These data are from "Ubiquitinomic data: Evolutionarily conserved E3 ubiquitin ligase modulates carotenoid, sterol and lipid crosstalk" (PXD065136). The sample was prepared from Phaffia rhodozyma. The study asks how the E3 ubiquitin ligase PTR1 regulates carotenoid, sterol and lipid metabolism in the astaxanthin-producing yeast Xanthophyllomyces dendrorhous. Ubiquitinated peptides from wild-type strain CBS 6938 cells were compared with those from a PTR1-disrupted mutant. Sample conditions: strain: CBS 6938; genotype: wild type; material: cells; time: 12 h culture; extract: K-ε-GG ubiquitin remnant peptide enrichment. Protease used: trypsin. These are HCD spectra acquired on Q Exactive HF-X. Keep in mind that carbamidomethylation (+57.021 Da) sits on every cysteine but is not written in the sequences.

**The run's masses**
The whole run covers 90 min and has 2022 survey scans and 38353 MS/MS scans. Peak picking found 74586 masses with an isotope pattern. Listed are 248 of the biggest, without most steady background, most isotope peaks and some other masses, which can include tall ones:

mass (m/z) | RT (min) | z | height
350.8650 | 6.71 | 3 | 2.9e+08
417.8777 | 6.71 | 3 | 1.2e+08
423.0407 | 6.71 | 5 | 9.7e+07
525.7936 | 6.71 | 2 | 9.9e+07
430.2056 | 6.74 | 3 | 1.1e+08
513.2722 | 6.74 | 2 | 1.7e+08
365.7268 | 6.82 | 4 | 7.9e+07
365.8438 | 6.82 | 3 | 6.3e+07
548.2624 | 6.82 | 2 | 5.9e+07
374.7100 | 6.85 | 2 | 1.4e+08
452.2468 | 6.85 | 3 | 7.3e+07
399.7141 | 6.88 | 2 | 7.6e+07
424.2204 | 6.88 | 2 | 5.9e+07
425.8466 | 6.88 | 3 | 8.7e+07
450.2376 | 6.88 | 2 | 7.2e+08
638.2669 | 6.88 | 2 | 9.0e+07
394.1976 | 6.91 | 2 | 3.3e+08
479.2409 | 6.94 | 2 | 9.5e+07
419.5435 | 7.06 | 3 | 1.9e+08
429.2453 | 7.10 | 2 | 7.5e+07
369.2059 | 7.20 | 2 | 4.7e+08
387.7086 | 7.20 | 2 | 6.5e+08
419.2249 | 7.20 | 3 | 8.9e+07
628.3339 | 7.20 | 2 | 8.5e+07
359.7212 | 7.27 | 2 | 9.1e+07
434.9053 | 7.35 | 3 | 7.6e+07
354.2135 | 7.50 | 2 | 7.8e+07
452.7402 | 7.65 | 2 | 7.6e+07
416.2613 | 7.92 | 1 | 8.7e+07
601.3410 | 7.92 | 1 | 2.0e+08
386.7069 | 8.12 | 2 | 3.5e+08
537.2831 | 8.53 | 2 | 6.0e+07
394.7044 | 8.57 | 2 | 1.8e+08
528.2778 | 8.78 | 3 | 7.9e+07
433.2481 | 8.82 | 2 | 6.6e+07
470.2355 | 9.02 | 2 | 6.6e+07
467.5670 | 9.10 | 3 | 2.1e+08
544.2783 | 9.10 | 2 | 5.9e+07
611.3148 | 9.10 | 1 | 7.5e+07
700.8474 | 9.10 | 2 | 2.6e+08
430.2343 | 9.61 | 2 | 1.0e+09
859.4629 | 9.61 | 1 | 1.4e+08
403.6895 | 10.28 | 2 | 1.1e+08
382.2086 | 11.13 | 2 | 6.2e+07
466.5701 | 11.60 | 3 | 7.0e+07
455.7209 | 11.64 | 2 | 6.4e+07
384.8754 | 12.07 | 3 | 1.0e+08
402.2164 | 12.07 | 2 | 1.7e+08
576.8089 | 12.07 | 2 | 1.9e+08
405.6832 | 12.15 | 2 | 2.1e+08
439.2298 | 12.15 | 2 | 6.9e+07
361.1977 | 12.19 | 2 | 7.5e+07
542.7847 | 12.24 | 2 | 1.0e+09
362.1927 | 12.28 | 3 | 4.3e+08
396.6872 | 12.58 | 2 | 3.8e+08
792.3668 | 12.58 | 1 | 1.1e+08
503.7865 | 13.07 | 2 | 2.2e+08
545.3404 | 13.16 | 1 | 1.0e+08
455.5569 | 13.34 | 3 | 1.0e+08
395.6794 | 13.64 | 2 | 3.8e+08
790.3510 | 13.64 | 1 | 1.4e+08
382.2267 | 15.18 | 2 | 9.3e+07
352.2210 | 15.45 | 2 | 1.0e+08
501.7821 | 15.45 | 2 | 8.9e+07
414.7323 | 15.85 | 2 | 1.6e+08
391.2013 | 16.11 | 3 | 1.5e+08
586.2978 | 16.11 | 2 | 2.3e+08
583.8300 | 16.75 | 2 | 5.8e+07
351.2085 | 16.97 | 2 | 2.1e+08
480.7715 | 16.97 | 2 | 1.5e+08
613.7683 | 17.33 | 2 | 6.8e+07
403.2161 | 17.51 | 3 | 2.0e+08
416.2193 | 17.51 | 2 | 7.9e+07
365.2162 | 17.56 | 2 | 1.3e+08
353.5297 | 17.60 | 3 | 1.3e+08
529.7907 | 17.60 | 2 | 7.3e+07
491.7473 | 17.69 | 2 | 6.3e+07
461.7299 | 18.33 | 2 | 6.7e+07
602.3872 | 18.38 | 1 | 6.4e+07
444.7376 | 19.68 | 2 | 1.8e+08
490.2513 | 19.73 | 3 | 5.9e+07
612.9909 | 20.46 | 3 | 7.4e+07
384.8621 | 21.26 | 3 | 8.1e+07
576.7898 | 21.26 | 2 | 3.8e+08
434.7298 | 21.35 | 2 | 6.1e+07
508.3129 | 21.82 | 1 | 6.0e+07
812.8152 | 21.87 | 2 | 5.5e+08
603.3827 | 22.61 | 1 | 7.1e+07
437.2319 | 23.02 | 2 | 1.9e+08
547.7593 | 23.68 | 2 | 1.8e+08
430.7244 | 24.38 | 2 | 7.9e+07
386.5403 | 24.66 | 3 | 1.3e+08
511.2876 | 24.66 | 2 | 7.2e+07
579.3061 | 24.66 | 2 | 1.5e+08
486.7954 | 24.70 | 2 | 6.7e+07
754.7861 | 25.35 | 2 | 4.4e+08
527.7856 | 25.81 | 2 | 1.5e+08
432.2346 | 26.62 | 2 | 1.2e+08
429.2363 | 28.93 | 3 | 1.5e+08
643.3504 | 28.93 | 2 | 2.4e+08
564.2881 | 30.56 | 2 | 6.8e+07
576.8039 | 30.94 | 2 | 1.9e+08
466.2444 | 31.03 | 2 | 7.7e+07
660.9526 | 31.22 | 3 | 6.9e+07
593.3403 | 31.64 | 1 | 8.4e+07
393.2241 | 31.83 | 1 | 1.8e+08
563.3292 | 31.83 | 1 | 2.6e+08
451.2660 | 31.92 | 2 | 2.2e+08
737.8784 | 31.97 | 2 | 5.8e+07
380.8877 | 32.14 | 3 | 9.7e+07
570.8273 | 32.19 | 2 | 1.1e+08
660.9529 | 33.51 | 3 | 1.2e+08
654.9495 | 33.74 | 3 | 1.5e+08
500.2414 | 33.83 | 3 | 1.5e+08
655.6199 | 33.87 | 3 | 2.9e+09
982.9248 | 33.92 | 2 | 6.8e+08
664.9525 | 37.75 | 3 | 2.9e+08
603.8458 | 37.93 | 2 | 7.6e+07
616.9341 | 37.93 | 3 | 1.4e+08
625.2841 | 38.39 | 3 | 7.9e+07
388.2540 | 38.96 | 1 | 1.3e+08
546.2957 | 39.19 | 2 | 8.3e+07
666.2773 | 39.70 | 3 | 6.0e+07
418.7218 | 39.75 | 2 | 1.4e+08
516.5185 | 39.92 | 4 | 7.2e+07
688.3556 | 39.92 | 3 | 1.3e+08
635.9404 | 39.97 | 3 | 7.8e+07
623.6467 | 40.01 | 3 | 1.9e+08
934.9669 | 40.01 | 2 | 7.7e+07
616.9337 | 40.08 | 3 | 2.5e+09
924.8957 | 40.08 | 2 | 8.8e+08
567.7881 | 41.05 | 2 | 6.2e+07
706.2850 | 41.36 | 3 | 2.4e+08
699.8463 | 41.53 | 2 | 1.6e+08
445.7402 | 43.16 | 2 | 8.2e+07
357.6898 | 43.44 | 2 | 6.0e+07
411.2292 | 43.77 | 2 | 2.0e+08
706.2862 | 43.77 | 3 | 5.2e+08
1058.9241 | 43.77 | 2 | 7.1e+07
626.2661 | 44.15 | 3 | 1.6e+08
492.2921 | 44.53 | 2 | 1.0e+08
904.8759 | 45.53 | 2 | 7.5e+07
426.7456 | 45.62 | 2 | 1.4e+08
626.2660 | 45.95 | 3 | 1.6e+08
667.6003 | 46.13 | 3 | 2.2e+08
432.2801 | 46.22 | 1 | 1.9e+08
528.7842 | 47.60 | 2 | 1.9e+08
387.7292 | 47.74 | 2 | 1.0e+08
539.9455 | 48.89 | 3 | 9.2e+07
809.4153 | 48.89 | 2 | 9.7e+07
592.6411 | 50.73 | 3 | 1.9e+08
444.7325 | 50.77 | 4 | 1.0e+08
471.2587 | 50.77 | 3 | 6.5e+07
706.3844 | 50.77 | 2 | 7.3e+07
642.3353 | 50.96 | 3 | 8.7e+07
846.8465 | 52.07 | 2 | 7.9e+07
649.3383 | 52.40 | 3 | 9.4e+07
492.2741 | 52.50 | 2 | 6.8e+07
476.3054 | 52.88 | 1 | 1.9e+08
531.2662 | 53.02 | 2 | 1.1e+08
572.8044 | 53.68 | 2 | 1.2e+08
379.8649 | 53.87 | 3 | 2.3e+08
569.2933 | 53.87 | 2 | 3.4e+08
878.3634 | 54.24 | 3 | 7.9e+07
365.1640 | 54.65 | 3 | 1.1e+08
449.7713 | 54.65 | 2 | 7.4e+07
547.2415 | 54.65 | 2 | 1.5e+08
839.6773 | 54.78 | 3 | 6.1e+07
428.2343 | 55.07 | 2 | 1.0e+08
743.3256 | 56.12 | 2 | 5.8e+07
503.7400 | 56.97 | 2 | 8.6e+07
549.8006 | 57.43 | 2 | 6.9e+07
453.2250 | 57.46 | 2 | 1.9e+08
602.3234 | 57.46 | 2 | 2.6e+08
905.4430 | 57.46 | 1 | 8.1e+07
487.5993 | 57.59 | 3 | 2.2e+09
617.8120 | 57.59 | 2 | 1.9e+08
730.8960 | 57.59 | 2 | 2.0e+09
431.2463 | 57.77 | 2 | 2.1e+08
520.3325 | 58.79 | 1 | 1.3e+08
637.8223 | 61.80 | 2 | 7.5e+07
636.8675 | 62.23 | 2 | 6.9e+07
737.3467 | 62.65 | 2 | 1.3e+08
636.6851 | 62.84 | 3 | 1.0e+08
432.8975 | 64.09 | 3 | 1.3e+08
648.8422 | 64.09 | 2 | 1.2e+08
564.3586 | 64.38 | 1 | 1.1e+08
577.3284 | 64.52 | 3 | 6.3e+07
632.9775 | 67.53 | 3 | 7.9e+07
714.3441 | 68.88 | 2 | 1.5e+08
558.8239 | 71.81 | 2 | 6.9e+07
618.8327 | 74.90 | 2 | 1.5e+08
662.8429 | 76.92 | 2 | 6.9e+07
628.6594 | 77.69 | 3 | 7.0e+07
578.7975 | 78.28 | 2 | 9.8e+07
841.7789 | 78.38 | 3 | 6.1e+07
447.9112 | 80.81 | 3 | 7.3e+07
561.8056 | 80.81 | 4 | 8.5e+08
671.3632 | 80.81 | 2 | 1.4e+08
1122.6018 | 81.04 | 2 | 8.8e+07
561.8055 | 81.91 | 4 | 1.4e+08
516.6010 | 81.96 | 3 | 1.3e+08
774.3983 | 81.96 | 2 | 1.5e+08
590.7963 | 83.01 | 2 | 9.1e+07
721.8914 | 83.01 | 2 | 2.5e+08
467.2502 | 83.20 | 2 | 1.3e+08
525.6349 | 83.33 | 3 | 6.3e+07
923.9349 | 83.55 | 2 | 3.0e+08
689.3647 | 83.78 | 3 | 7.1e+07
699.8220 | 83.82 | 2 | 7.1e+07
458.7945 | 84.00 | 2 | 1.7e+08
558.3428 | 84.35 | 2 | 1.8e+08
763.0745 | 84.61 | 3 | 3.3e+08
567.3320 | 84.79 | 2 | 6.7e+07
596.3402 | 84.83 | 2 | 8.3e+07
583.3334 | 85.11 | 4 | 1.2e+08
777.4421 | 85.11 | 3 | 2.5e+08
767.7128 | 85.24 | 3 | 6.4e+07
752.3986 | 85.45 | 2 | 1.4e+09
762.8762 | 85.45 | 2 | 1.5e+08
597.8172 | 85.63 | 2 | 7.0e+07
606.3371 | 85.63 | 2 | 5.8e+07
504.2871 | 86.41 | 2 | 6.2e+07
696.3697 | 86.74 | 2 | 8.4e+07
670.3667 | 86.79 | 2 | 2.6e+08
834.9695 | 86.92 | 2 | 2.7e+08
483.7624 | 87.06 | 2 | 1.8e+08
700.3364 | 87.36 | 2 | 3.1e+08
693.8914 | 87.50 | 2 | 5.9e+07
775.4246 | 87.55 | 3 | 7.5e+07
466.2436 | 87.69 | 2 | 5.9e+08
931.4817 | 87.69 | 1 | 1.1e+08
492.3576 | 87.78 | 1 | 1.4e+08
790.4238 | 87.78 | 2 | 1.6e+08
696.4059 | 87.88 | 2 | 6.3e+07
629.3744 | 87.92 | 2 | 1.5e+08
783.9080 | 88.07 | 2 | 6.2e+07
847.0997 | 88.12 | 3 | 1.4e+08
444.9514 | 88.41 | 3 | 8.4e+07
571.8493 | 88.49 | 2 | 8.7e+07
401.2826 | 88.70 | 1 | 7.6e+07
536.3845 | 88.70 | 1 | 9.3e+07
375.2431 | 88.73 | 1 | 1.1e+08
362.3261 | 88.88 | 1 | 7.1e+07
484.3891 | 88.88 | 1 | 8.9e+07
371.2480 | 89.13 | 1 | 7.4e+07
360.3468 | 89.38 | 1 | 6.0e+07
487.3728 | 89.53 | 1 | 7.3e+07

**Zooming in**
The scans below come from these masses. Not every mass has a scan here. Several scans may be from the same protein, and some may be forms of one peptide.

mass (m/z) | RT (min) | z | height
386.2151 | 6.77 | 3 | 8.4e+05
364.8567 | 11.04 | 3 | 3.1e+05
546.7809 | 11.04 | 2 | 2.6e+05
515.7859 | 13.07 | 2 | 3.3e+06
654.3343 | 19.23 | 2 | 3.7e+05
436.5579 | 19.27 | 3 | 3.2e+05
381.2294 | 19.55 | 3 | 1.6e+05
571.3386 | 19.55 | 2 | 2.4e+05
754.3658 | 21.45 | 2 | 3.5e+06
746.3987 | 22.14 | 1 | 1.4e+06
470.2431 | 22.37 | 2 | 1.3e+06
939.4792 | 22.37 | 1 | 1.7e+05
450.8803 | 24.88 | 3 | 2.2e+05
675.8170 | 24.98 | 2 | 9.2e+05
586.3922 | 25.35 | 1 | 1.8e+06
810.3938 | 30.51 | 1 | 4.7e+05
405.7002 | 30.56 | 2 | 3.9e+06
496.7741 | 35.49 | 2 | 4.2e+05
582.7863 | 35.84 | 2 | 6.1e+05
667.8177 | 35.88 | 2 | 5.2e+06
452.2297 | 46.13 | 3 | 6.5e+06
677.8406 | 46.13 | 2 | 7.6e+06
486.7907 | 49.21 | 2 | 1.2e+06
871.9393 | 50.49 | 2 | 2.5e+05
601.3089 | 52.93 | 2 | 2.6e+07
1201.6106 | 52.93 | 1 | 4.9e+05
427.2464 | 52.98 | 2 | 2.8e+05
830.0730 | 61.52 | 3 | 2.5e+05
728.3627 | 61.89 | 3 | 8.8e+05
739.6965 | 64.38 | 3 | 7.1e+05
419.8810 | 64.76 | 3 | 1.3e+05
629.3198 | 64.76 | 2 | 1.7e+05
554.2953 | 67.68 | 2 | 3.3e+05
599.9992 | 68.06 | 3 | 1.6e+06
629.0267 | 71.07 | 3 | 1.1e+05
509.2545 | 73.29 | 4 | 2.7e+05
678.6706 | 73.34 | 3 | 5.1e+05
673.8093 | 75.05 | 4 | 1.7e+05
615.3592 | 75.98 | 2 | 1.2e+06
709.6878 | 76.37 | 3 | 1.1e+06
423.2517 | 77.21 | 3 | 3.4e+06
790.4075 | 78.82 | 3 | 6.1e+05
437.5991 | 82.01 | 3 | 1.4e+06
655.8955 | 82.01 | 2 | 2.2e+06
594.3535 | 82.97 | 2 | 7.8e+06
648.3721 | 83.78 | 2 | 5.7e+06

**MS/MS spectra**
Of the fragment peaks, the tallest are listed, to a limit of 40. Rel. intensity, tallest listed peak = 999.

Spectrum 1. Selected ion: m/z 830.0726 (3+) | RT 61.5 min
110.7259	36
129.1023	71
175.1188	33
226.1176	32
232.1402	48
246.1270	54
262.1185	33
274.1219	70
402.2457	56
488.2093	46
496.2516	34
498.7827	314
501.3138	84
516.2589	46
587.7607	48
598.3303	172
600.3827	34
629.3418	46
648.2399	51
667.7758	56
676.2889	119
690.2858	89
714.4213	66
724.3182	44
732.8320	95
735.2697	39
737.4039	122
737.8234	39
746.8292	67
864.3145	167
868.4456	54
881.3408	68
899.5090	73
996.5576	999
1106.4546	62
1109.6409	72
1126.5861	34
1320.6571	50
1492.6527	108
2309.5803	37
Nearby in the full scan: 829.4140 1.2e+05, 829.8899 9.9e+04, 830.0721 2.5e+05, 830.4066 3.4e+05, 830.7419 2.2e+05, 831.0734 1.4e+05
Suggested sequence: DRSECSEK(+114.04)CLLPGQNVVAVGR (0.99)
Source protein: Bzip family transcription factor (A0A0F7SMT9, Phaffia rhodozyma)
Annotation:
175.12: y1
232.14: y2
402.25: y4
501.31: y5
600.38: y6
714.42: y7
899.51: y9
996.56: y10
498.78: y10(2+)
1109.64: y11
488.21: b4
648.24: b5
735.27: b6
864.31: b7
1106.45: b8
690.29: b10(2+)
1492.65: b11
746.83: b11(2+)
737.82: b11-H2O(2+)
246.13: int. CL-CO
274.12: int. CL
496.25: int. PGQNV
516.26: int. K(+114.04)CL
629.34: int. K(+114.04)CLL

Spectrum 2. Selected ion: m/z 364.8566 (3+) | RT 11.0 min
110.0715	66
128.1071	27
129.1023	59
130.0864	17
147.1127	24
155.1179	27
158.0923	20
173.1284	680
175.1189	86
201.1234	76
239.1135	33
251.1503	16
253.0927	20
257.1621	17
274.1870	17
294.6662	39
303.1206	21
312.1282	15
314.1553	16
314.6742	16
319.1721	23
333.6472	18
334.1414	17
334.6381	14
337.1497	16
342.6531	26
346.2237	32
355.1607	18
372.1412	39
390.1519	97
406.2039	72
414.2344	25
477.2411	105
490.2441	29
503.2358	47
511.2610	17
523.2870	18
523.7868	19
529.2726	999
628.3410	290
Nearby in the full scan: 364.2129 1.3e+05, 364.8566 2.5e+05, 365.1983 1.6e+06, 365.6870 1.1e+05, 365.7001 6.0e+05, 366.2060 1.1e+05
Suggested sequence: DHHLIASGSR (0.99)
Source protein: Nuclear pore complex component (Sc Seh1) (A0A0F7SNY1, Phaffia rhodozyma)
Annotation:
175.12: y1
319.17: y3
406.20: y4
477.24: y5
253.09: b2
390.15: b3
503.24: b4
158.09: y1-NH3
372.14: b3-H2O
110.07: imm H

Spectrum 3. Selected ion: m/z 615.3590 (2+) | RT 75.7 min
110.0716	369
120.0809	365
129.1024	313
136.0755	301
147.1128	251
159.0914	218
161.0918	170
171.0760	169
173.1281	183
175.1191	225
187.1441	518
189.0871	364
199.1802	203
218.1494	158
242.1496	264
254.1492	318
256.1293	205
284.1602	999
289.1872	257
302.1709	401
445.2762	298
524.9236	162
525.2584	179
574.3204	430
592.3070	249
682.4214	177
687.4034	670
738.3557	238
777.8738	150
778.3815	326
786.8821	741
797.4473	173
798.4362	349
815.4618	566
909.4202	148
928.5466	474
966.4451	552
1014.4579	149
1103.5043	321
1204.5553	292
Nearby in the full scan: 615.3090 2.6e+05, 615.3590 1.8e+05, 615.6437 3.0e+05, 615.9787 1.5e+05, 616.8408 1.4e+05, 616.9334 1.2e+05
Suggested sequence: TSLLQIEGVAAK (0.99)
Source protein: 60s ribosomal protein l33-a-like protein (A0A0F7SHC6, Phaffia rhodozyma)
Annotation:
147.11: y1
218.15: y2
289.19: y3
445.28: y5
574.32: y6
687.40: y7
815.46: y8
928.55: y9
189.09: b2
302.17: b3
129.10: y1-H2O
797.45: y8-H2O
798.44: y8-NH3
171.08: b2-H2O
284.16: b3-H2O
161.09: a2
242.15: int. LQ

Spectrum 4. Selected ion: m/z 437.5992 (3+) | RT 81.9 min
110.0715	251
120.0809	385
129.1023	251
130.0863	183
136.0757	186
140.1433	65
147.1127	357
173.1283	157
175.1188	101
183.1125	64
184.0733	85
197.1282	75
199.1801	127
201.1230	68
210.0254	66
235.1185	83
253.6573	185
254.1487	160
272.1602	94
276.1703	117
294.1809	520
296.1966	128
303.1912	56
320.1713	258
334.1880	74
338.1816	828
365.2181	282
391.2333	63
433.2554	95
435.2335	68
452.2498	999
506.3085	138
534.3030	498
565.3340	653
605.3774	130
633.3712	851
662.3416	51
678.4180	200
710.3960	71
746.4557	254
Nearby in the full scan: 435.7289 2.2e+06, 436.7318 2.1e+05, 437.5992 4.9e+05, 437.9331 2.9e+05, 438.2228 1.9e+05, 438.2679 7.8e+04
Suggested sequence: SIHPVVIISAFK (0.99)
Source protein: T-complex protein 1 subunit gamma (A0A0F7SS36, Phaffia rhodozyma)
Annotation:
147.11: y1
294.18: y2
365.22: y3
183.11: y3(2+)
452.25: y4
565.33: y5
678.42: y6
201.12: b2
338.18: b3
435.23: b4
534.30: b5
633.37: b6
746.46: b7
129.10: y1-H2O
130.09: y1-NH3
276.17: y2-H2O
320.17: b3-H2O
173.13: a2
506.31: a5
605.38: a6
197.13: int. PV
235.12: int. HP
254.15: int. ISA-H2O
272.16: int. ISA
296.20: int. PVV
334.19: int. HPV
433.26: int. HPVV
110.07: imm H
120.08: imm F

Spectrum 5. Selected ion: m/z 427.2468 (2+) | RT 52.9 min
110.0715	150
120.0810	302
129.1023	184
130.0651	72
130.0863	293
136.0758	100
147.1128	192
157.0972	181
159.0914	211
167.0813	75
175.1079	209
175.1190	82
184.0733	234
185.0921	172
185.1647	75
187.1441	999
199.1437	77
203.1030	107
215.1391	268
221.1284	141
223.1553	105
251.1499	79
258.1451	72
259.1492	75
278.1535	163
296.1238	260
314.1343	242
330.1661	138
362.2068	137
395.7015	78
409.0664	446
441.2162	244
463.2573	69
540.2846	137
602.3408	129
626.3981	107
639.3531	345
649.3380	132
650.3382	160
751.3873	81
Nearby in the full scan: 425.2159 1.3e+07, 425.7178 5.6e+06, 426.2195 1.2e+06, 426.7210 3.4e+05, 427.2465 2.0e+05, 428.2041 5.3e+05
Suggested sequence: TLVVYMK (0.99)
Source protein: RhoGEF GTPase (A0A0F7SJD3, Phaffia rhodozyma)
Annotation:
147.11: y1
278.15: y2
441.22: y3
540.28: y4
639.35: y5
215.14: b2
129.10: y1-H2O
130.09: y1-NH3
187.14: a2
362.21: int. VVY
136.08: imm Y

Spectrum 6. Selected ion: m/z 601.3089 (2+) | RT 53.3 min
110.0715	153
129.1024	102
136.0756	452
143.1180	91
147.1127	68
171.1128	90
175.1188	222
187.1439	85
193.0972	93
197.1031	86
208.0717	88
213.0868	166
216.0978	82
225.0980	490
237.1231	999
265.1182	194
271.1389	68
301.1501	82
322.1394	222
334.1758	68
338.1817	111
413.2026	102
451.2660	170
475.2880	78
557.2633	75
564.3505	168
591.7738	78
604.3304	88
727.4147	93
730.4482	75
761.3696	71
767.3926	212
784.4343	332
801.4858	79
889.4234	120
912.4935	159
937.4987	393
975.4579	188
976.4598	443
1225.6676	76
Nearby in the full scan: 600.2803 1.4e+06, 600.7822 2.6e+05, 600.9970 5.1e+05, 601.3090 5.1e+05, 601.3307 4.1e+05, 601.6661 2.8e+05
Suggested sequence: TYGLYESAAVK (0.99)
Source protein: T-complex protein 1 subunit gamma (A0A0F7SS36, Phaffia rhodozyma)
Annotation:
147.11: y1
475.29: y5
604.33: y6
767.39: y7
937.50: y9
265.12: b2
322.14: b3
129.10: y1-H2O
237.12: a2
334.18: int. YGL
136.08: imm Y

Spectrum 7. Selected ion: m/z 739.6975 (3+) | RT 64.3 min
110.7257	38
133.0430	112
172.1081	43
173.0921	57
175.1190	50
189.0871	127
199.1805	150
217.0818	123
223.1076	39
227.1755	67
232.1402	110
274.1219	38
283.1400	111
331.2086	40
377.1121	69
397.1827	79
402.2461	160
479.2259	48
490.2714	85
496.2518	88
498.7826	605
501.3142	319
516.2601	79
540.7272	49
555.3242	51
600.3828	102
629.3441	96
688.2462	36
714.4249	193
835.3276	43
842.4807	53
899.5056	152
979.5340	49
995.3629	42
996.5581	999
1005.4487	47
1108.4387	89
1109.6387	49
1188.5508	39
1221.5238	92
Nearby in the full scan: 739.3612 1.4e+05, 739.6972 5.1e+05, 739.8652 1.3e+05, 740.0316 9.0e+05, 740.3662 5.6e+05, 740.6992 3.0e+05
Against scan 1, this peptide measures about 271.13 Da lighter. The peaks in common include scan 1's y4, y5, y6, y7, y9, y10, y10(2+) and y11. Shifted by that mass: scan 1's b4 to 217.08 (b2 here), b5 to 377.11 (b3 here), b8 to 835.33 (b6 here), b11 to 1221.52 (b9 here).
Suggested sequence: SECSEK(+114.04)CLLPGQNVVAVGR (0.99)
Source protein: Bzip family transcription factor (A0A0F7SMT9, Phaffia rhodozyma)
Annotation:
175.12: y1
232.14: y2
331.21: y3
402.25: y4
501.31: y5
600.38: y6
714.42: y7
842.48: y8
899.51: y9
996.56: y10
498.78: y10(2+)
1109.64: y11
555.32: y11(2+)
217.08: b2
377.11: b3
835.33: b6
995.36: b7
1108.44: b8
1221.52: b9
979.53: y10-NH3
490.27: y10-NH3(2+)
189.09: a2
199.18: int. LL-CO
227.18: int. LL
274.12: int. CL
283.14: int. PGQ
397.18: int. PGQN
496.25: int. PGQNV
516.26: int. K(+114.04)CL
629.34: int. K(+114.04)CLL
133.04: imm C(cam)

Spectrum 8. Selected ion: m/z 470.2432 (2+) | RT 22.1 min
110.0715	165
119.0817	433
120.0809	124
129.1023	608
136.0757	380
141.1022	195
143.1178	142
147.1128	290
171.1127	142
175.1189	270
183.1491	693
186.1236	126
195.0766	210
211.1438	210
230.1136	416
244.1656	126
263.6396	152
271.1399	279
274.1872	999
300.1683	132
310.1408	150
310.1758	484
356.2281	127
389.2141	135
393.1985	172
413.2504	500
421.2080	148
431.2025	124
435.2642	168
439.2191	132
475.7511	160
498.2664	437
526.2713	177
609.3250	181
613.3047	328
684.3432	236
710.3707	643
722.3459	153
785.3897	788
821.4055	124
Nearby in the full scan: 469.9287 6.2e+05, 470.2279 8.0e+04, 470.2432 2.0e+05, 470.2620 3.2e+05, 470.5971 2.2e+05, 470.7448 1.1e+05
Suggested sequence: TQTGIEYK (0.99)
Source protein: FKBP-type peptidyl-prolyl cis-trans isomerase (A0A0F7SVN6, Phaffia rhodozyma)
Annotation:
147.11: y1
310.18: y2
439.22: y3
609.33: y5
710.37: y6
230.11: b2
129.10: y1-H2O
421.21: y3-H2O
821.41: y7-NH3
136.08: imm Y

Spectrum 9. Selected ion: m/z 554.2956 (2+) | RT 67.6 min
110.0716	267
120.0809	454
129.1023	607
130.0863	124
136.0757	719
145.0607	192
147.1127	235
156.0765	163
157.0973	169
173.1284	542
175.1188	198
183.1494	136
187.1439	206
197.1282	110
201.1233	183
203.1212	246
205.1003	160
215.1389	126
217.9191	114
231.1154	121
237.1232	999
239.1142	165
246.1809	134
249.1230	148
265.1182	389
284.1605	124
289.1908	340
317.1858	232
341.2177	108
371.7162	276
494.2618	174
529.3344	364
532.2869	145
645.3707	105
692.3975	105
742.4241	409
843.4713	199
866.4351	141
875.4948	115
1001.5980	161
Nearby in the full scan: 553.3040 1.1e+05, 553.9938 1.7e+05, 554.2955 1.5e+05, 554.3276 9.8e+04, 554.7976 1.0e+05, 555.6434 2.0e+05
Suggested sequence: TYTPLAQWK (0.99)
Source protein: Autophagy-related protein 9 (A0A0F7SX76, Phaffia rhodozyma)
Annotation:
147.11: y1
532.29: y4
645.37: y5
742.42: y6
371.72: y6(2+)
843.47: y7
265.12: b2
129.10: y1-H2O
130.09: y1-NH3
237.12: a2
136.08: imm Y

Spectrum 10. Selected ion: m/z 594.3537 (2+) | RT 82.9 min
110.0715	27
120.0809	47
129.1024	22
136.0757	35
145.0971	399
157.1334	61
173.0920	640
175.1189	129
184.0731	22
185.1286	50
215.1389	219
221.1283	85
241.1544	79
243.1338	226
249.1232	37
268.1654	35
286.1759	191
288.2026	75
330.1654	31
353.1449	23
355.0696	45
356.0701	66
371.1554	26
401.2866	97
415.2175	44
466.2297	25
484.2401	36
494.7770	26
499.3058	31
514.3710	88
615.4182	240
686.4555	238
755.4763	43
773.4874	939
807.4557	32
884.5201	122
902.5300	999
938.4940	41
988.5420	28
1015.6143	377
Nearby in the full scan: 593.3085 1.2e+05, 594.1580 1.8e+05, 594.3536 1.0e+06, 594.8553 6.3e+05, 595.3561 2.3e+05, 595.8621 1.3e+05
Suggested sequence: TAIESATLLLR (0.99)
Source protein: T-complex protein 1 subunit gamma (A0A0F7SS36, Phaffia rhodozyma)
Annotation:
175.12: y1
288.20: y2
401.29: y3
514.37: y4
615.42: y5
686.46: y6
773.49: y7
902.53: y8
1015.61: y9
173.09: b2
286.18: b3
415.22: b4
755.48: y7-H2O
884.52: y8-H2O
499.31: y9-H2O(2+)
268.17: b3-H2O
484.24: b5-H2O
145.10: a2
157.13: int. AI-CO
185.13: int. AI
215.14: int. TL
243.13: int. IE
330.17: int. IES

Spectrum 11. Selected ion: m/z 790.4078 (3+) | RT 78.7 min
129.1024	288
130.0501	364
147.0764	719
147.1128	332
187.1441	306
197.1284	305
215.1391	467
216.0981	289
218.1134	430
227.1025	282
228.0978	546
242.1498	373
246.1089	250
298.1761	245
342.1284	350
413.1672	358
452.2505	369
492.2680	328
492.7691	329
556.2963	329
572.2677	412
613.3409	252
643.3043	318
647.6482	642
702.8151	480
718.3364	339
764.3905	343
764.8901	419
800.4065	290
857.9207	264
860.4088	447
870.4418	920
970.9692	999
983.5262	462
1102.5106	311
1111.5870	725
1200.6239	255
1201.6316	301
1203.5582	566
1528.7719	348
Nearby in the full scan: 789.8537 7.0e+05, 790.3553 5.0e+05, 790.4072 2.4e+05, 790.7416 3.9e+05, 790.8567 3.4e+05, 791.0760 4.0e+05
Suggested sequence: NSRPNTSLLQIEGVAAK(+114.04)EEAQ (0.90)
Source protein: 60s ribosomal protein l33-a-like protein (A0A0F7SHC6, Phaffia rhodozyma)
Annotation:
147.08: y1
218.11: y2
718.34: y5
860.41: y7
870.44: b8
983.53: b9
492.27: b9(2+)
1111.59: b10
556.30: b10(2+)
130.05: y1-NH3
242.15: int. VAA
572.27: int. AK(+114.04)EE
492.77: b9(2+) 13C

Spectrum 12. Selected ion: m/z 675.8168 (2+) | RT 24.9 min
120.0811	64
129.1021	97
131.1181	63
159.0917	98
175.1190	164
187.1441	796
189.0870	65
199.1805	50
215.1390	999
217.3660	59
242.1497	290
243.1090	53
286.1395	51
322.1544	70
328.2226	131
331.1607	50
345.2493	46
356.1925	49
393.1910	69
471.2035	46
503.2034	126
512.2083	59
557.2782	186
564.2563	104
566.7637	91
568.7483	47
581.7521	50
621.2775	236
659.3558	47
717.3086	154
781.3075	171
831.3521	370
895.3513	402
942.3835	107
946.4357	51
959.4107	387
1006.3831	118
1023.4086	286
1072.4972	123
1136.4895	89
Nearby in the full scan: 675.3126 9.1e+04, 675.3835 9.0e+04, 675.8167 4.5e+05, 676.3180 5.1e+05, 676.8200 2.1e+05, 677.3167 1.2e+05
Suggested sequence: TLIQNCGGNAM(+15.99)R (0.99)
Source protein: T-complex protein 1 subunit gamma (A0A0F7SS36, Phaffia rhodozyma)
Annotation:
175.12: y1
322.15: y2
393.19: y3
564.26: y5
621.28: y6
781.31: y7
895.35: y8
1023.41: y9
512.21: y9(2+)
1136.49: y10
568.75: y10(2+)
215.14: b2
328.22: b3
557.28: y6-CH4SO
717.31: y7-CH4SO
831.35: y8-CH4SO
959.41: y9-CH4SO
1006.38: y9-NH3
1072.50: y10-CH4SO
187.14: a2
242.15: int. IQ
243.11: int. QN
356.19: int. IQN

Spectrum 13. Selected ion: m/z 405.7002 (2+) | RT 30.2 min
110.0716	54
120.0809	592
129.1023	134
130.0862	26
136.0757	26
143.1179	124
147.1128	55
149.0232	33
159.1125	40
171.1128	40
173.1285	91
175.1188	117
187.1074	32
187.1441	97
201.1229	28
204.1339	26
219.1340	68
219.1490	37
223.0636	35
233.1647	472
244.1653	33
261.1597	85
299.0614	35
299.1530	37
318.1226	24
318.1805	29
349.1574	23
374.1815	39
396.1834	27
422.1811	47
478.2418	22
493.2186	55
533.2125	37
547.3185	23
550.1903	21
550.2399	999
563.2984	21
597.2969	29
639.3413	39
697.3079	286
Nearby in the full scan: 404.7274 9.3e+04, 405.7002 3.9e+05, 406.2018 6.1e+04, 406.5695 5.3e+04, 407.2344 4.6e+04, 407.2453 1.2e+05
Suggested sequence: LFGASCR (0.99)
Source protein: 60s ribosomal protein l33-a-like protein (A0A0F7SHC6, Phaffia rhodozyma)
Annotation:
175.12: y1
422.18: y3
493.22: y4
550.24: y5
697.31: y6
349.16: y6(2+)
261.16: b2
318.18: b3
318.12: y2-NH3
533.21: y5-NH3
233.16: a2
120.08: imm F

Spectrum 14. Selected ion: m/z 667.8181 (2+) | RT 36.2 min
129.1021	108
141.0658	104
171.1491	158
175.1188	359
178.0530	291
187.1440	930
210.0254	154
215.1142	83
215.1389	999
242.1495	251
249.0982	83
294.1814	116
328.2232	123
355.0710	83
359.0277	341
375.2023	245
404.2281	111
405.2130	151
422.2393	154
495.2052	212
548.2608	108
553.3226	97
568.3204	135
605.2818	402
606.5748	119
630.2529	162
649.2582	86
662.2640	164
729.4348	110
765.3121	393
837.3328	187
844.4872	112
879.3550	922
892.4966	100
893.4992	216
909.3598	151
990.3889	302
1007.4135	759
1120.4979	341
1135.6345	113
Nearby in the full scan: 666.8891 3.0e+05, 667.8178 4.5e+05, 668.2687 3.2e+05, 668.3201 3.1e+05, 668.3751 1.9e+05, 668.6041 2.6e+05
Relative to scan 12, the neutral mass is about 16.00 Da lighter. The peaks in common include scan 12's b2, b3 and y1. Shifted by that mass: that scan's y5 to 548.26, y6 to 605.28, y7 to 765.31, y8 to 879.36, y9 to 1007.41.
Suggested sequence: TLIQNCGGNAMR (0.99)
Source protein: T-complex protein 1 subunit gamma (A0A0F7SS36, Phaffia rhodozyma)
Annotation:
175.12: y1
548.26: y5
605.28: y6
765.31: y7
879.36: y8
1007.41: y9
1120.50: y10
215.14: b2
328.22: b3
990.39: y9-NH3
187.14: a2
242.15: int. IQ

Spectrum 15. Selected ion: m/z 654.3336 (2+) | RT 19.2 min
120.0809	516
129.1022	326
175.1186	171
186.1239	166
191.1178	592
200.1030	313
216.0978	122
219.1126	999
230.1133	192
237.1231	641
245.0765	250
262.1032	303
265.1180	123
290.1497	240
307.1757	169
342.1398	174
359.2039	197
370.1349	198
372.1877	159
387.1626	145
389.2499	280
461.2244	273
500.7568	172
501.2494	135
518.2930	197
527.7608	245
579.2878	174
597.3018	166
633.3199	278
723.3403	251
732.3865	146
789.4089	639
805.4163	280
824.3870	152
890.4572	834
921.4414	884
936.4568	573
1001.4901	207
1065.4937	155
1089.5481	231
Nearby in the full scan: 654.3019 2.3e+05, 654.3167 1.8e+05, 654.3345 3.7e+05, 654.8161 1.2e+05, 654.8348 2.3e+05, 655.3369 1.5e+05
Suggested sequence: FAAQTGVDEK(+114.04)K (0.95)
Source protein: Inositol-1-monophosphatase (A0A0F7SG91, Phaffia rhodozyma)
Annotation:
389.25: y2
518.29: y3
633.32: y4
732.39: y5
789.41: y6
890.46: y7
1089.55: y9
219.11: b2
290.15: b3
129.10: y1-H2O
1001.49: y8-NH3
500.76: y8-H2O(2+)
501.25: b5-H2O
191.12: a2
200.10: int. AQ
230.11: int. QT
245.08: int. DE
372.19: int. EK(+114.04)
120.08: imm F

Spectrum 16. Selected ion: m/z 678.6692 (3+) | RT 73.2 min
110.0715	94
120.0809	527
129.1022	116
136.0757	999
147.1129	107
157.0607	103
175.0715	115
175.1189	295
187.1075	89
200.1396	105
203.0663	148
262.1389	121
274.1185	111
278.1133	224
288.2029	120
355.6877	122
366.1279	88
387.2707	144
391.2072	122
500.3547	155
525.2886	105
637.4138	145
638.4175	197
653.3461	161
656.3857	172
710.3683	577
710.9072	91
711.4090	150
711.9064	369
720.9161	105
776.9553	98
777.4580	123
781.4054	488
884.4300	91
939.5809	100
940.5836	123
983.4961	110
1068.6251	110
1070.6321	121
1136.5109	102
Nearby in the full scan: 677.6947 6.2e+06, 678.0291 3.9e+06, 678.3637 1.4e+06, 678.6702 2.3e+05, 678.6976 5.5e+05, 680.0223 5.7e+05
Suggested sequence: GSFFYGHALSSVAGGAVNHR (0.90)
Source protein: Uncharacterized protein (A0A0F7STQ8, Phaffia rhodozyma)
Annotation:
175.12: y1
525.29: y4
653.35: y6
710.37: y7
355.69: y7(2+)
781.41: y8
391.21: y8(2+)
274.12: b3-H2O
1136.51: b11-H2O
157.06: int. SS-H2O
175.07: int. SS
187.11: int. SV
110.07: imm H
120.08: imm F
136.08: imm Y

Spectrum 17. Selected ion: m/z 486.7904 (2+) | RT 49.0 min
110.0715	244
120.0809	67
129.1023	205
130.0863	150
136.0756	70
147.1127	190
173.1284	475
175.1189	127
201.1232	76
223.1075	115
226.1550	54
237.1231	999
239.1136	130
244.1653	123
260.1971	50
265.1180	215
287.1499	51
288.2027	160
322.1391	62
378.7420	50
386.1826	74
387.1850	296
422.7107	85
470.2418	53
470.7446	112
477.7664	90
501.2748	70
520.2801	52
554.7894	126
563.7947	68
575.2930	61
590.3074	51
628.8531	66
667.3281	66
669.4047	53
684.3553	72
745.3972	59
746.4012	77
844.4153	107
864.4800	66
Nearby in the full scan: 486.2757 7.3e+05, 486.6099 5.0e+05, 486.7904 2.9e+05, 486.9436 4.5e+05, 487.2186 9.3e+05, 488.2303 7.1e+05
Suggested sequence: FRVNLPAR (0.60)
Source protein: 60s ribosomal protein l33-a-like protein (A0A0F7SHC6, Phaffia rhodozyma), if the peptide is right
Annotation:
175.12: y1
669.40: y6
287.15: b2-NH3
120.08: imm F

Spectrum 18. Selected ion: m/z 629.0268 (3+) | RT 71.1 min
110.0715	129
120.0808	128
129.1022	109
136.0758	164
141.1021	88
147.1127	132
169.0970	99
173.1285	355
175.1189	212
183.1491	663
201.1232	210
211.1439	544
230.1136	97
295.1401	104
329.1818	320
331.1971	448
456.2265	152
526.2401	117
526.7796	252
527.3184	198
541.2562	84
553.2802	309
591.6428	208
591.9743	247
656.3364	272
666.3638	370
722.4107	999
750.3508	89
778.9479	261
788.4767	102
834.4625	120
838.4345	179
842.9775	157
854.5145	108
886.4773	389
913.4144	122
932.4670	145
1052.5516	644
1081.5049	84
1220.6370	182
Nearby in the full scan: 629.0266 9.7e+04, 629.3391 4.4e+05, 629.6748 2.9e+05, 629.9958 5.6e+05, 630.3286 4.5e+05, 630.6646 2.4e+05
Suggested sequence: SLQIPIRPQPVPAPTDR (0.90)
Source protein: Uncharacterized protein (A0A0F7SKL9, Phaffia rhodozyma)
Annotation:
175.12: y1
656.34: y6
722.41: y13(2+)
778.95: y14(2+)
842.98: y15(2+)
201.12: b2
329.18: b3
173.13: a2

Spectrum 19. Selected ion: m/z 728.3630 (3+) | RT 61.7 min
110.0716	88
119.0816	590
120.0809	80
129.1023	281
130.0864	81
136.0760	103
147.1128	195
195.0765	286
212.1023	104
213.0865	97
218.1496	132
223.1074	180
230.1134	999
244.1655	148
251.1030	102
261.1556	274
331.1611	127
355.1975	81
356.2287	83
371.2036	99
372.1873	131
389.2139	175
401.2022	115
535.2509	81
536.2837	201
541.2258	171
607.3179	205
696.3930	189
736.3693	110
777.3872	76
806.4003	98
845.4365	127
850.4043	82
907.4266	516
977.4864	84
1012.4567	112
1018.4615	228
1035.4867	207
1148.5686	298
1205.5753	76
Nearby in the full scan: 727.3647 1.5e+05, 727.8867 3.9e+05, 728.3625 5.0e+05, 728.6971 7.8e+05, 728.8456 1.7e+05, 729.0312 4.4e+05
Suggested sequence: TQTGIEYK(+114.04)LQGNEAFQNK (0.99)
Source protein: FKBP-type peptidyl-prolyl cis-trans isomerase (A0A0F7SVN6, Phaffia rhodozyma)
Annotation:
147.11: y1
261.16: y2
389.21: y3
536.28: y4
607.32: y5
736.37: y6
850.40: y7
907.43: y8
1035.49: y9
1148.57: y10
777.39: y12(2+)
977.49: y16(2+)
230.11: b2
331.16: b3
129.10: y1-H2O
130.09: y1-NH3
371.20: y3-H2O
372.19: y3-NH3
1018.46: y9-NH3
212.10: b2-H2O
213.09: b2-NH3
356.23: int. K(+114.04)L
401.20: int. TGIE
535.25: int. EYK(+114.04)
120.08: imm F
136.08: imm Y

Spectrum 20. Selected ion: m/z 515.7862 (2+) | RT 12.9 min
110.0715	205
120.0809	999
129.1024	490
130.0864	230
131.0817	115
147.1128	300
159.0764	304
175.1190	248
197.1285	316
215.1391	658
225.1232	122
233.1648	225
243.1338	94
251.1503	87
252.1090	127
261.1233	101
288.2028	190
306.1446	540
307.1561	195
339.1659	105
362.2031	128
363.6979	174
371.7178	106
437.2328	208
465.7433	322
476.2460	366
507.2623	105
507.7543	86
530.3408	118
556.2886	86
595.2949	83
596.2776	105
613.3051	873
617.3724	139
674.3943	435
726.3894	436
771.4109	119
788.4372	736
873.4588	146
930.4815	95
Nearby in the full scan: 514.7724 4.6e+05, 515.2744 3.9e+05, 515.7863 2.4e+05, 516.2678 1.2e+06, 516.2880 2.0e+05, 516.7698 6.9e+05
Suggested sequence: EINGSK(+114.04)IR (0.99)
Source protein: 60s ribosomal protein l33-a-like protein (A0A0F7SHC6, Phaffia rhodozyma)
Annotation:
175.12: y1
288.20: y2
530.34: y3
617.37: y4
674.39: y5
788.44: y6
243.13: b2
771.41: y6-NH3
225.12: b2-H2O
339.17: b3-H2O
215.14: a2
Further peaks fit a co-eluting peptide: TGFIHNSQK (2+, m/z 516.27): y1 147.11, b2 159.08, b3 306.14, y3 362.20, y4 476.25, b5 556.29, y5 613.31, y6 726.39, y7 873.46, y8 930.48

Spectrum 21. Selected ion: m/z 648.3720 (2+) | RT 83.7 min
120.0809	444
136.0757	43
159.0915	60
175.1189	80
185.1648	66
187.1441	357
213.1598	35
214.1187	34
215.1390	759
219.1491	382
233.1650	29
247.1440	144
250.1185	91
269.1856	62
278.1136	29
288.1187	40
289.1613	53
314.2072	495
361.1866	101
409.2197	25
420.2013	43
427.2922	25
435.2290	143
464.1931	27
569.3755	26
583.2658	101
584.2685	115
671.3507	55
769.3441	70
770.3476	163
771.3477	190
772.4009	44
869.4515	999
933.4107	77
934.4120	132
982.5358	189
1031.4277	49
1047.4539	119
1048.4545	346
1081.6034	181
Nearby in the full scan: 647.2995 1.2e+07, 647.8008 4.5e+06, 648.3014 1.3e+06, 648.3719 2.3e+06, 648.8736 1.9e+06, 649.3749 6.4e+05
Suggested sequence: TLVIPTYVYAR (0.99)
Source protein: Uncharacterized protein (A0A0F7STQ8, Phaffia rhodozyma)
Annotation:
175.12: y1
409.22: y3
671.35: y5
772.40: y6
869.45: y7
435.23: y7(2+)
982.54: y8
1081.60: y9
215.14: b2
314.21: b3
427.29: b4
187.14: a2
185.16: int. LV-CO
213.16: int. LV
136.08: imm Y
Further peaks fit a co-eluting peptide: FVNYWYMGGR (2+, m/z 646.80): b2 247.14, y3 289.16, b3 361.19, y4 420.20, y5 583.27, y6 769.34

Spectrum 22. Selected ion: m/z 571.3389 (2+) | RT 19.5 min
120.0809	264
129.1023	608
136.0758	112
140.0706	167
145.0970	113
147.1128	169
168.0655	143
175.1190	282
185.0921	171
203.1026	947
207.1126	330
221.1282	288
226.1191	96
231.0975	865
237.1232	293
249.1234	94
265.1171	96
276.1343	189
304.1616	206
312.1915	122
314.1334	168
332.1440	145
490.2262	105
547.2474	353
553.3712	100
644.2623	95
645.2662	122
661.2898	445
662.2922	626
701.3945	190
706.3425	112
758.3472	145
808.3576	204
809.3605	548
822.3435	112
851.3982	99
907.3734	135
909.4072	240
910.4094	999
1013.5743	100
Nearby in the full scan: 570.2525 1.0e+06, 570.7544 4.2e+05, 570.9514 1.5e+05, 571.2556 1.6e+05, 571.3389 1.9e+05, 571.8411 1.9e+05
Suggested sequence: KAQIANINAAK (0.90)
Source protein: T-complex protein 1 subunit gamma (A0A0F7SS36, Phaffia rhodozyma)
Annotation:
147.11: y1
701.39: y7
1013.57: y10
129.10: y1-H2O
Further peaks fit a co-eluting peptide: TETFNGGEER (2+, m/z 570.25): y1 175.12, b2 231.10, y2 304.16, b3 332.14, y4 490.23, y5 547.25, y6 661.29, y7 808.36, y8 909.41

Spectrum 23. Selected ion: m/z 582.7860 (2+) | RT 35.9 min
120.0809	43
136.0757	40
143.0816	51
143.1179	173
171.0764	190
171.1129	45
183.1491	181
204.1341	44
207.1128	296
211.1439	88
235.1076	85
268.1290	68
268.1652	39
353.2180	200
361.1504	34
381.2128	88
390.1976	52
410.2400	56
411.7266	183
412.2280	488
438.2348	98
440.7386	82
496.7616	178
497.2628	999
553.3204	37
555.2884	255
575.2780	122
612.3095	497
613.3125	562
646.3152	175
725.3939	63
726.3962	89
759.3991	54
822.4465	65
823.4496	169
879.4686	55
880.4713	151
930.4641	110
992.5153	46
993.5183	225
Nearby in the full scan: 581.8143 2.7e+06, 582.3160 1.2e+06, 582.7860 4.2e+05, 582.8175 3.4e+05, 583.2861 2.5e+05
Suggested sequence: SFGNLAGQGEGK (0.99)
Source protein: Inositol-1-monophosphatase (A0A0F7SG91, Phaffia rhodozyma)
Annotation:
204.13: y2
390.20: y4
575.28: y6
646.32: y7
759.40: y8
930.46: y10
235.11: b2
207.11: a2
120.08: imm F

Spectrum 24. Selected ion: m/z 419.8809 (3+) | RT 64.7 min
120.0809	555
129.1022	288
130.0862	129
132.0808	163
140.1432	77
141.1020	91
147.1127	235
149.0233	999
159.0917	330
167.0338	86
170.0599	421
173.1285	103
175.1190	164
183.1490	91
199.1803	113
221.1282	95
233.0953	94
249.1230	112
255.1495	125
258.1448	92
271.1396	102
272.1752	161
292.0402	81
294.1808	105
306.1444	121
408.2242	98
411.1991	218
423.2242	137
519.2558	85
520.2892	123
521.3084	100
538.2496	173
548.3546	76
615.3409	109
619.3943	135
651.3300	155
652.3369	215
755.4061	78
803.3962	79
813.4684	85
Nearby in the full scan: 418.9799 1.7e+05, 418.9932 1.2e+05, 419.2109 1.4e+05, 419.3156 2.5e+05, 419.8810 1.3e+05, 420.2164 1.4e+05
Suggested sequence: MEK(+114.04)SFLNFK (0.99)
Source protein: Autophagy-related protein 9 (A0A0F7SX76, Phaffia rhodozyma)
Annotation:
147.11: y1
294.18: y2
408.22: y3
521.31: y4
755.41: y6
129.10: y1-H2O
130.09: y1-NH3
233.10: a2
120.08: imm F

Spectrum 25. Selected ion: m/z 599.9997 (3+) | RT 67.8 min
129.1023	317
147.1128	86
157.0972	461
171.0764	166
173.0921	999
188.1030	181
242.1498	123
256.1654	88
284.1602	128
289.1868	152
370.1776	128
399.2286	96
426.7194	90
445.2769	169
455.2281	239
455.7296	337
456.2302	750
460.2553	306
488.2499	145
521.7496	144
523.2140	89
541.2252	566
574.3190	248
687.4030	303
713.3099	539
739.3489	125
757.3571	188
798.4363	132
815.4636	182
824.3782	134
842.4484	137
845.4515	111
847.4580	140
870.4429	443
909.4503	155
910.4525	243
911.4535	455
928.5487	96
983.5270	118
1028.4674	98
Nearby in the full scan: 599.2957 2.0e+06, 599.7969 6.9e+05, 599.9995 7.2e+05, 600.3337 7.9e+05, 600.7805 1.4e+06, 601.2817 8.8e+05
Against scan 3, this peptide measures about 568.27 Da heavier. Shared peaks include scan 3's y1, y3, y5, y6, y7, y8 and y9. Moved by the same mass: scan 3's b2 to 757.36 (b7 here), b3 to 870.44 (b8 here).
Suggested sequence: NSRPNTSLLQIEGVAAK (0.99)
Source protein: 60s ribosomal protein l33-a-like protein (A0A0F7SHC6, Phaffia rhodozyma)
Annotation:
147.11: y1
289.19: y3
445.28: y5
574.32: y6
687.40: y7
815.46: y8
928.55: y9
757.36: b7
870.44: b8
983.53: b9
129.10: y1-H2O
798.44: y8-NH3
399.23: y8-H2O(2+)
739.35: b7-H2O
370.18: b7-H2O(2+)
426.72: b8-H2O(2+)
842.45: a8
242.15: int. VAA

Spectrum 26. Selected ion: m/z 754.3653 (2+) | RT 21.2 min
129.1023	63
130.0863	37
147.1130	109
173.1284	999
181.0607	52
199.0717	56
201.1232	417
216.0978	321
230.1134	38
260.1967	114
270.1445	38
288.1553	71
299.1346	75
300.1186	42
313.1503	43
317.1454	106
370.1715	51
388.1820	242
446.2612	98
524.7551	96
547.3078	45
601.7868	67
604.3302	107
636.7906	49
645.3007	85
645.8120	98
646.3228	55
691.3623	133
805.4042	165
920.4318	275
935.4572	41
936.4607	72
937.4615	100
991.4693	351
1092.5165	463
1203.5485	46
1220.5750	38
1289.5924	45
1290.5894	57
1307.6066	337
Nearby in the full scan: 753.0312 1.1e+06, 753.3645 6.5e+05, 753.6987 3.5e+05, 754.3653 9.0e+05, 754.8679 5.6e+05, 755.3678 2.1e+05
Suggested sequence: TVSQTADNSGTGEIK (0.99)
Source protein: T-complex protein 1 subunit gamma (A0A0F7SS36, Phaffia rhodozyma)
Annotation:
147.11: y1
260.20: y2
446.26: y4
547.31: y5
604.33: y6
691.36: y7
805.40: y8
920.43: y9
991.47: y10
1092.52: y11
1220.58: y12
1307.61: y13
201.12: b2
288.16: b3
129.10: y1-H2O
130.09: y1-NH3
1203.55: y12-NH3
601.79: y12-H2O(2+)
1289.59: y13-H2O
1290.59: y13-NH3
645.30: y13-H2O(2+)
270.14: b3-H2O
173.13: a2
216.10: int. SQ
230.11: int. QT
299.13: int. SQT-H2O
317.15: int. SQT
388.18: int. SQTA

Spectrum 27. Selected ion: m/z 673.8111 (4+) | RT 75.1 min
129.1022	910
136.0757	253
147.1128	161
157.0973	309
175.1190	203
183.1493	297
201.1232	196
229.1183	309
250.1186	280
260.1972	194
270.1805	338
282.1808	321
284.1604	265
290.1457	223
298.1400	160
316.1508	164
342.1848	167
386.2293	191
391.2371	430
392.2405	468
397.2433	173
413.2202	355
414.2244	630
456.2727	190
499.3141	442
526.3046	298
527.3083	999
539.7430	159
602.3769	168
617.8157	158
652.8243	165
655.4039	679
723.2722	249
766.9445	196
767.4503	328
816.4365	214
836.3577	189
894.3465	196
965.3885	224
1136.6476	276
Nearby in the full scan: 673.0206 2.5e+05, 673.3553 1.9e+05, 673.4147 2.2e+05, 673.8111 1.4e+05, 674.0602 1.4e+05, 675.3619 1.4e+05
Suggested sequence: no peptide assigned

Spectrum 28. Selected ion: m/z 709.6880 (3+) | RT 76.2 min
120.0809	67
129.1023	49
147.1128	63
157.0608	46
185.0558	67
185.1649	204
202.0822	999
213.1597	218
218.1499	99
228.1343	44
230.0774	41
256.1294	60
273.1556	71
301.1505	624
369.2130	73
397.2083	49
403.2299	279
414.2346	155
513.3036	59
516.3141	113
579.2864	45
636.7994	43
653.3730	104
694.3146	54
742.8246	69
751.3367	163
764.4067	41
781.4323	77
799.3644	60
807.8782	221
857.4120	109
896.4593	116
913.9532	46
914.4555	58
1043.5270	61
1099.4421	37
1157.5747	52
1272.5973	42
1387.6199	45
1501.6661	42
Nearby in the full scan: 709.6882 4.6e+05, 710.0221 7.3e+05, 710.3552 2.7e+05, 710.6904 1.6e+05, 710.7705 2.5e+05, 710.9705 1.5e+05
Suggested sequence: not identified

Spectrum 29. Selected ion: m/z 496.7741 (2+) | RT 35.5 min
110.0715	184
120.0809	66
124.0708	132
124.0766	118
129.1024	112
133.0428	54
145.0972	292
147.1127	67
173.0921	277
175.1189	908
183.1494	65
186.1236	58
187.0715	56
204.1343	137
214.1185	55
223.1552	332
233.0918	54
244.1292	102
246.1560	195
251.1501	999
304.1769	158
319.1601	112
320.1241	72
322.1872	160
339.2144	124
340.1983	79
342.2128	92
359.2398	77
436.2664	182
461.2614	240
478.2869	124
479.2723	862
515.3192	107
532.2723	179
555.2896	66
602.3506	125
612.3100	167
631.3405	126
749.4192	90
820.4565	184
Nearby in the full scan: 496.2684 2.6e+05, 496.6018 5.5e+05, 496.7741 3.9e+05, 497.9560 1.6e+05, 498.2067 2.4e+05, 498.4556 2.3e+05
Suggested sequence: TAAFSPVTAK (0.99)
Source protein: Protein kinase (A0A0F7SSS5, Phaffia rhodozyma)
Annotation:
147.11: y1
515.32: y5
602.35: y6
749.42: y7
820.46: y8
173.09: b2
244.13: b3
129.10: y1-H2O
145.10: a2
120.08: imm F

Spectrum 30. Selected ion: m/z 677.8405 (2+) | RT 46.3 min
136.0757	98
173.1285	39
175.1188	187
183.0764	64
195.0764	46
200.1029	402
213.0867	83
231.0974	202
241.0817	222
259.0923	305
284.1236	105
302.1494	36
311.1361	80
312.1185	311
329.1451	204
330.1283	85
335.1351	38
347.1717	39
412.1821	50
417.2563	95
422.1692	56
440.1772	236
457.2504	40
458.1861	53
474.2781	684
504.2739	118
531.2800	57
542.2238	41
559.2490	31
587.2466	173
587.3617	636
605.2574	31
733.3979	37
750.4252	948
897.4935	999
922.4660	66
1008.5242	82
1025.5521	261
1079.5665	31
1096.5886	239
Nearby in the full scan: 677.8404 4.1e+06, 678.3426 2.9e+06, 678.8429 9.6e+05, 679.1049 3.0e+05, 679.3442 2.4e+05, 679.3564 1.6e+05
Suggested sequence: EEAQFYLGK(+114.04)R (0.99)
Source protein: 60s ribosomal protein l33-a-like protein (A0A0F7SHC6, Phaffia rhodozyma)
Annotation:
175.12: y1
417.26: y2
474.28: y3
587.36: y4
750.43: y5
897.49: y6
1025.55: y7
1096.59: y8
259.09: b2
330.13: b3
458.19: b4
605.26: b5
457.25: y3-NH3
733.40: y5-NH3
1008.52: y7-NH3
1079.57: y8-NH3
241.08: b2-H2O
312.12: b3-H2O
440.18: b4-H2O
587.25: b5-H2O
231.10: a2
200.10: int. AQ
311.14: int. FY
329.15: int. EAQ
347.17: int. AQF
136.08: imm Y

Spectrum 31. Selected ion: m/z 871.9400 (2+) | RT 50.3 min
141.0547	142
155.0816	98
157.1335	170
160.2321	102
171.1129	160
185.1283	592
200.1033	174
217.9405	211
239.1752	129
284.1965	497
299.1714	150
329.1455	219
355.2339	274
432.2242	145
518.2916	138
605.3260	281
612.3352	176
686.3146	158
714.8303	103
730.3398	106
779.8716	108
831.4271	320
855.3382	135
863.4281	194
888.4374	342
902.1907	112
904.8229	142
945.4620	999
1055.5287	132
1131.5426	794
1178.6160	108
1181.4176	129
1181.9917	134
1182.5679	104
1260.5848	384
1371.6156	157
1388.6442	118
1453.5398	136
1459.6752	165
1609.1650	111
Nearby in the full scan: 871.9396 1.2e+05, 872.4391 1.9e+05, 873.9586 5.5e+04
Suggested sequence: LAVAQEWGGPESK(+114.04)EK (0.85) or LAVAQEWGGPESKEK(+114.04) (0.10)
Source protein: Uncharacterized conserved protein (A0A0F7SN16, Phaffia rhodozyma)
Annotation, taking the likeliest candidate:
518.29: y3
605.33: y4
831.43: y6
888.44: y7
945.46: y8
1131.54: y9
1260.58: y10
1388.64: y11
1459.68: y12
730.34: y12(2+)
779.87: y13(2+)
185.13: b2
284.20: b3
355.23: b4
612.34: b6
1371.62: y11-NH3
686.31: y11-NH3(2+)
157.13: a2
863.43: precursor-NH3(2+)
155.08: int. GP
171.11: int. AV
200.10: int. AQ
299.17: int. VAQ
329.15: int. AQE

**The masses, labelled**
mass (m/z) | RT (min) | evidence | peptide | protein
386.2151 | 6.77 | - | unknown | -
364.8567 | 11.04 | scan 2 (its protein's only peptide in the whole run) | DHHLIASGSR | Nuclear pore complex component (Sc Seh1) (A0A0F7SNY1) (rests on one peptide)
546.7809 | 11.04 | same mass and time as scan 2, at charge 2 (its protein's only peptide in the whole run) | DHHLIASGSR | Nuclear pore complex component (Sc Seh1) (A0A0F7SNY1) (rests on one peptide)
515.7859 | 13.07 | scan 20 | EINGSK(+114.04)IR | 60s ribosomal protein l33-a-like protein (A0A0F7SHC6)
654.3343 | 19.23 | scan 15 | FAAQTGVDEK(+114.04)K | Inositol-1-monophosphatase (A0A0F7SG91)
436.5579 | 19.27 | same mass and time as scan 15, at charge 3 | FAAQTGVDEK(+114.04)K | Inositol-1-monophosphatase (A0A0F7SG91)
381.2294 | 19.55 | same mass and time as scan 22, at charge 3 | KAQIANINAAK | T-complex protein 1 subunit gamma (A0A0F7SS36)
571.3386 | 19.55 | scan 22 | KAQIANINAAK | T-complex protein 1 subunit gamma (A0A0F7SS36)
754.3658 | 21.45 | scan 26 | TVSQTADNSGTGEIK | T-complex protein 1 subunit gamma (A0A0F7SS36)
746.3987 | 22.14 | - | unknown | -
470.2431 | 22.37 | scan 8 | TQTGIEYK | FKBP-type peptidyl-prolyl cis-trans isomerase (A0A0F7SVN6)
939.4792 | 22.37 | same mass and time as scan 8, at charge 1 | TQTGIEYK | FKBP-type peptidyl-prolyl cis-trans isomerase (A0A0F7SVN6)
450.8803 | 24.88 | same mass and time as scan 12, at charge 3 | TLIQNCGGNAM(+15.99)R | T-complex protein 1 subunit gamma (A0A0F7SS36)
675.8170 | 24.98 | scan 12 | TLIQNCGGNAM(+15.99)R | T-complex protein 1 subunit gamma (A0A0F7SS36)
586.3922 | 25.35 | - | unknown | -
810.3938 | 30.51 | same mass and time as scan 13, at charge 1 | LFGASCR | 60s ribosomal protein l33-a-like protein (A0A0F7SHC6)
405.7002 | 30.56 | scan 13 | LFGASCR | 60s ribosomal protein l33-a-like protein (A0A0F7SHC6)
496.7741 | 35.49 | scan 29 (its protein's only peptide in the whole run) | TAAFSPVTAK | Protein kinase (A0A0F7SSS5) (rests on one peptide)
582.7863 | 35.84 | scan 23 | SFGNLAGQGEGK | Inositol-1-monophosphatase (A0A0F7SG91)
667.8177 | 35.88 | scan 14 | TLIQNCGGNAMR | T-complex protein 1 subunit gamma (A0A0F7SS36)
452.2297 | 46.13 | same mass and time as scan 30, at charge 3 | EEAQFYLGK(+114.04)R | 60s ribosomal protein l33-a-like protein (A0A0F7SHC6)
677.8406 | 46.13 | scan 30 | EEAQFYLGK(+114.04)R | 60s ribosomal protein l33-a-like protein (A0A0F7SHC6)
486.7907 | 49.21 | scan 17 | FRVNLPAR (uncertain) | 60s ribosomal protein l33-a-like protein (A0A0F7SHC6), if the peptide is right
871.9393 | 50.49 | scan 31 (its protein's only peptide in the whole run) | LAVAQEWGGPESK(+114.04)EK (site uncertain) | Uncharacterized conserved protein (A0A0F7SN16) (rests on one peptide)
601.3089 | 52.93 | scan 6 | TYGLYESAAVK | T-complex protein 1 subunit gamma (A0A0F7SS36)
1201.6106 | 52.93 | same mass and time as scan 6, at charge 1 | TYGLYESAAVK | T-complex protein 1 subunit gamma (A0A0F7SS36)
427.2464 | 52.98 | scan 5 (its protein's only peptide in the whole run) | TLVVYMK | RhoGEF GTPase (A0A0F7SJD3) (rests on one peptide)
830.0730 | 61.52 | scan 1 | DRSECSEK(+114.04)CLLPGQNVVAVGR | Bzip family transcription factor (A0A0F7SMT9)
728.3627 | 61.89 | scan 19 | TQTGIEYK(+114.04)LQGNEAFQNK | FKBP-type peptidyl-prolyl cis-trans isomerase (A0A0F7SVN6)
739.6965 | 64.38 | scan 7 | SECSEK(+114.04)CLLPGQNVVAVGR | Bzip family transcription factor (A0A0F7SMT9)
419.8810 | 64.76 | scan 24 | MEK(+114.04)SFLNFK | Autophagy-related protein 9 (A0A0F7SX76)
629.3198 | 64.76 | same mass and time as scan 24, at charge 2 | MEK(+114.04)SFLNFK | Autophagy-related protein 9 (A0A0F7SX76)
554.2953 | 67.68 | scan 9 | TYTPLAQWK | Autophagy-related protein 9 (A0A0F7SX76)
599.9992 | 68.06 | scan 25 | NSRPNTSLLQIEGVAAK | 60s ribosomal protein l33-a-like protein (A0A0F7SHC6)
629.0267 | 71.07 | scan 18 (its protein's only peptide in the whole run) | SLQIPIRPQPVPAPTDR | Uncharacterized protein (A0A0F7SKL9) (rests on one peptide)
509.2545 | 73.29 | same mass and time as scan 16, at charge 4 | GSFFYGHALSSVAGGAVNHR | Uncharacterized protein (A0A0F7STQ8)
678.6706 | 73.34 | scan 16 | GSFFYGHALSSVAGGAVNHR | Uncharacterized protein (A0A0F7STQ8)
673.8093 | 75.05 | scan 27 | unknown | -
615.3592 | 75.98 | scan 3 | TSLLQIEGVAAK | 60s ribosomal protein l33-a-like protein (A0A0F7SHC6)
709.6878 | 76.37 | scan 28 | unknown | -
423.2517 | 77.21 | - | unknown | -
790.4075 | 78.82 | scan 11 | NSRPNTSLLQIEGVAAK(+114.04)EEAQ | 60s ribosomal protein l33-a-like protein (A0A0F7SHC6)
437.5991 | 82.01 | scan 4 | SIHPVVIISAFK | T-complex protein 1 subunit gamma (A0A0F7SS36)
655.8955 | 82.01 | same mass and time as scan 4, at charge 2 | SIHPVVIISAFK | T-complex protein 1 subunit gamma (A0A0F7SS36)
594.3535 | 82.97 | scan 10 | TAIESATLLLR | T-complex protein 1 subunit gamma (A0A0F7SS36)
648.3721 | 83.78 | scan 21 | TLVIPTYVYAR | Uncharacterized protein (A0A0F7STQ8)

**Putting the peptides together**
- Scans 1 and 7: 2 peptides of Bzip family transcription factor (A0A0F7SMT9, Phaffia rhodozyma). These scans cover residues 567-587 of its 728 residues.
- Scans 3, 11, 13, 20, 25 and 30: 6 peptides of 60s ribosomal protein l33-a-like protein (A0A0F7SHC6, Phaffia rhodozyma). These scans cover residues 21-47, 57-64 and 92-98 of its 106 residues. Scan 17 may belong here too.
- Scans 4, 6, 10, 12, 14, 22 and 26: 6 peptides of T-complex protein 1 subunit gamma (A0A0F7SS36, Phaffia rhodozyma). These scans cover residues 19-29, 114-125, 180-194, 453-464, 494-504 and 510-520 of its 556 residues.
- Scans 8 and 19: 2 peptides of FKBP-type peptidyl-prolyl cis-trans isomerase (A0A0F7SVN6, Phaffia rhodozyma). These scans cover residues 70-87 of its 245 residues.
- Scans 9 and 24: 2 peptides of Autophagy-related protein 9 (A0A0F7SX76, Phaffia rhodozyma). These scans cover residues 494-502 and 721-729 of its 925 residues.
- Scans 15 and 23: 2 peptides of Inositol-1-monophosphatase (A0A0F7SG91, Phaffia rhodozyma). These scans cover residues 62-72 and 218-229 of its 332 residues.
- Scans 16 and 21: 2 peptides of Uncharacterized protein (A0A0F7STQ8, Phaffia rhodozyma). These scans cover residues 210-220 and 627-646 of its 659 residues.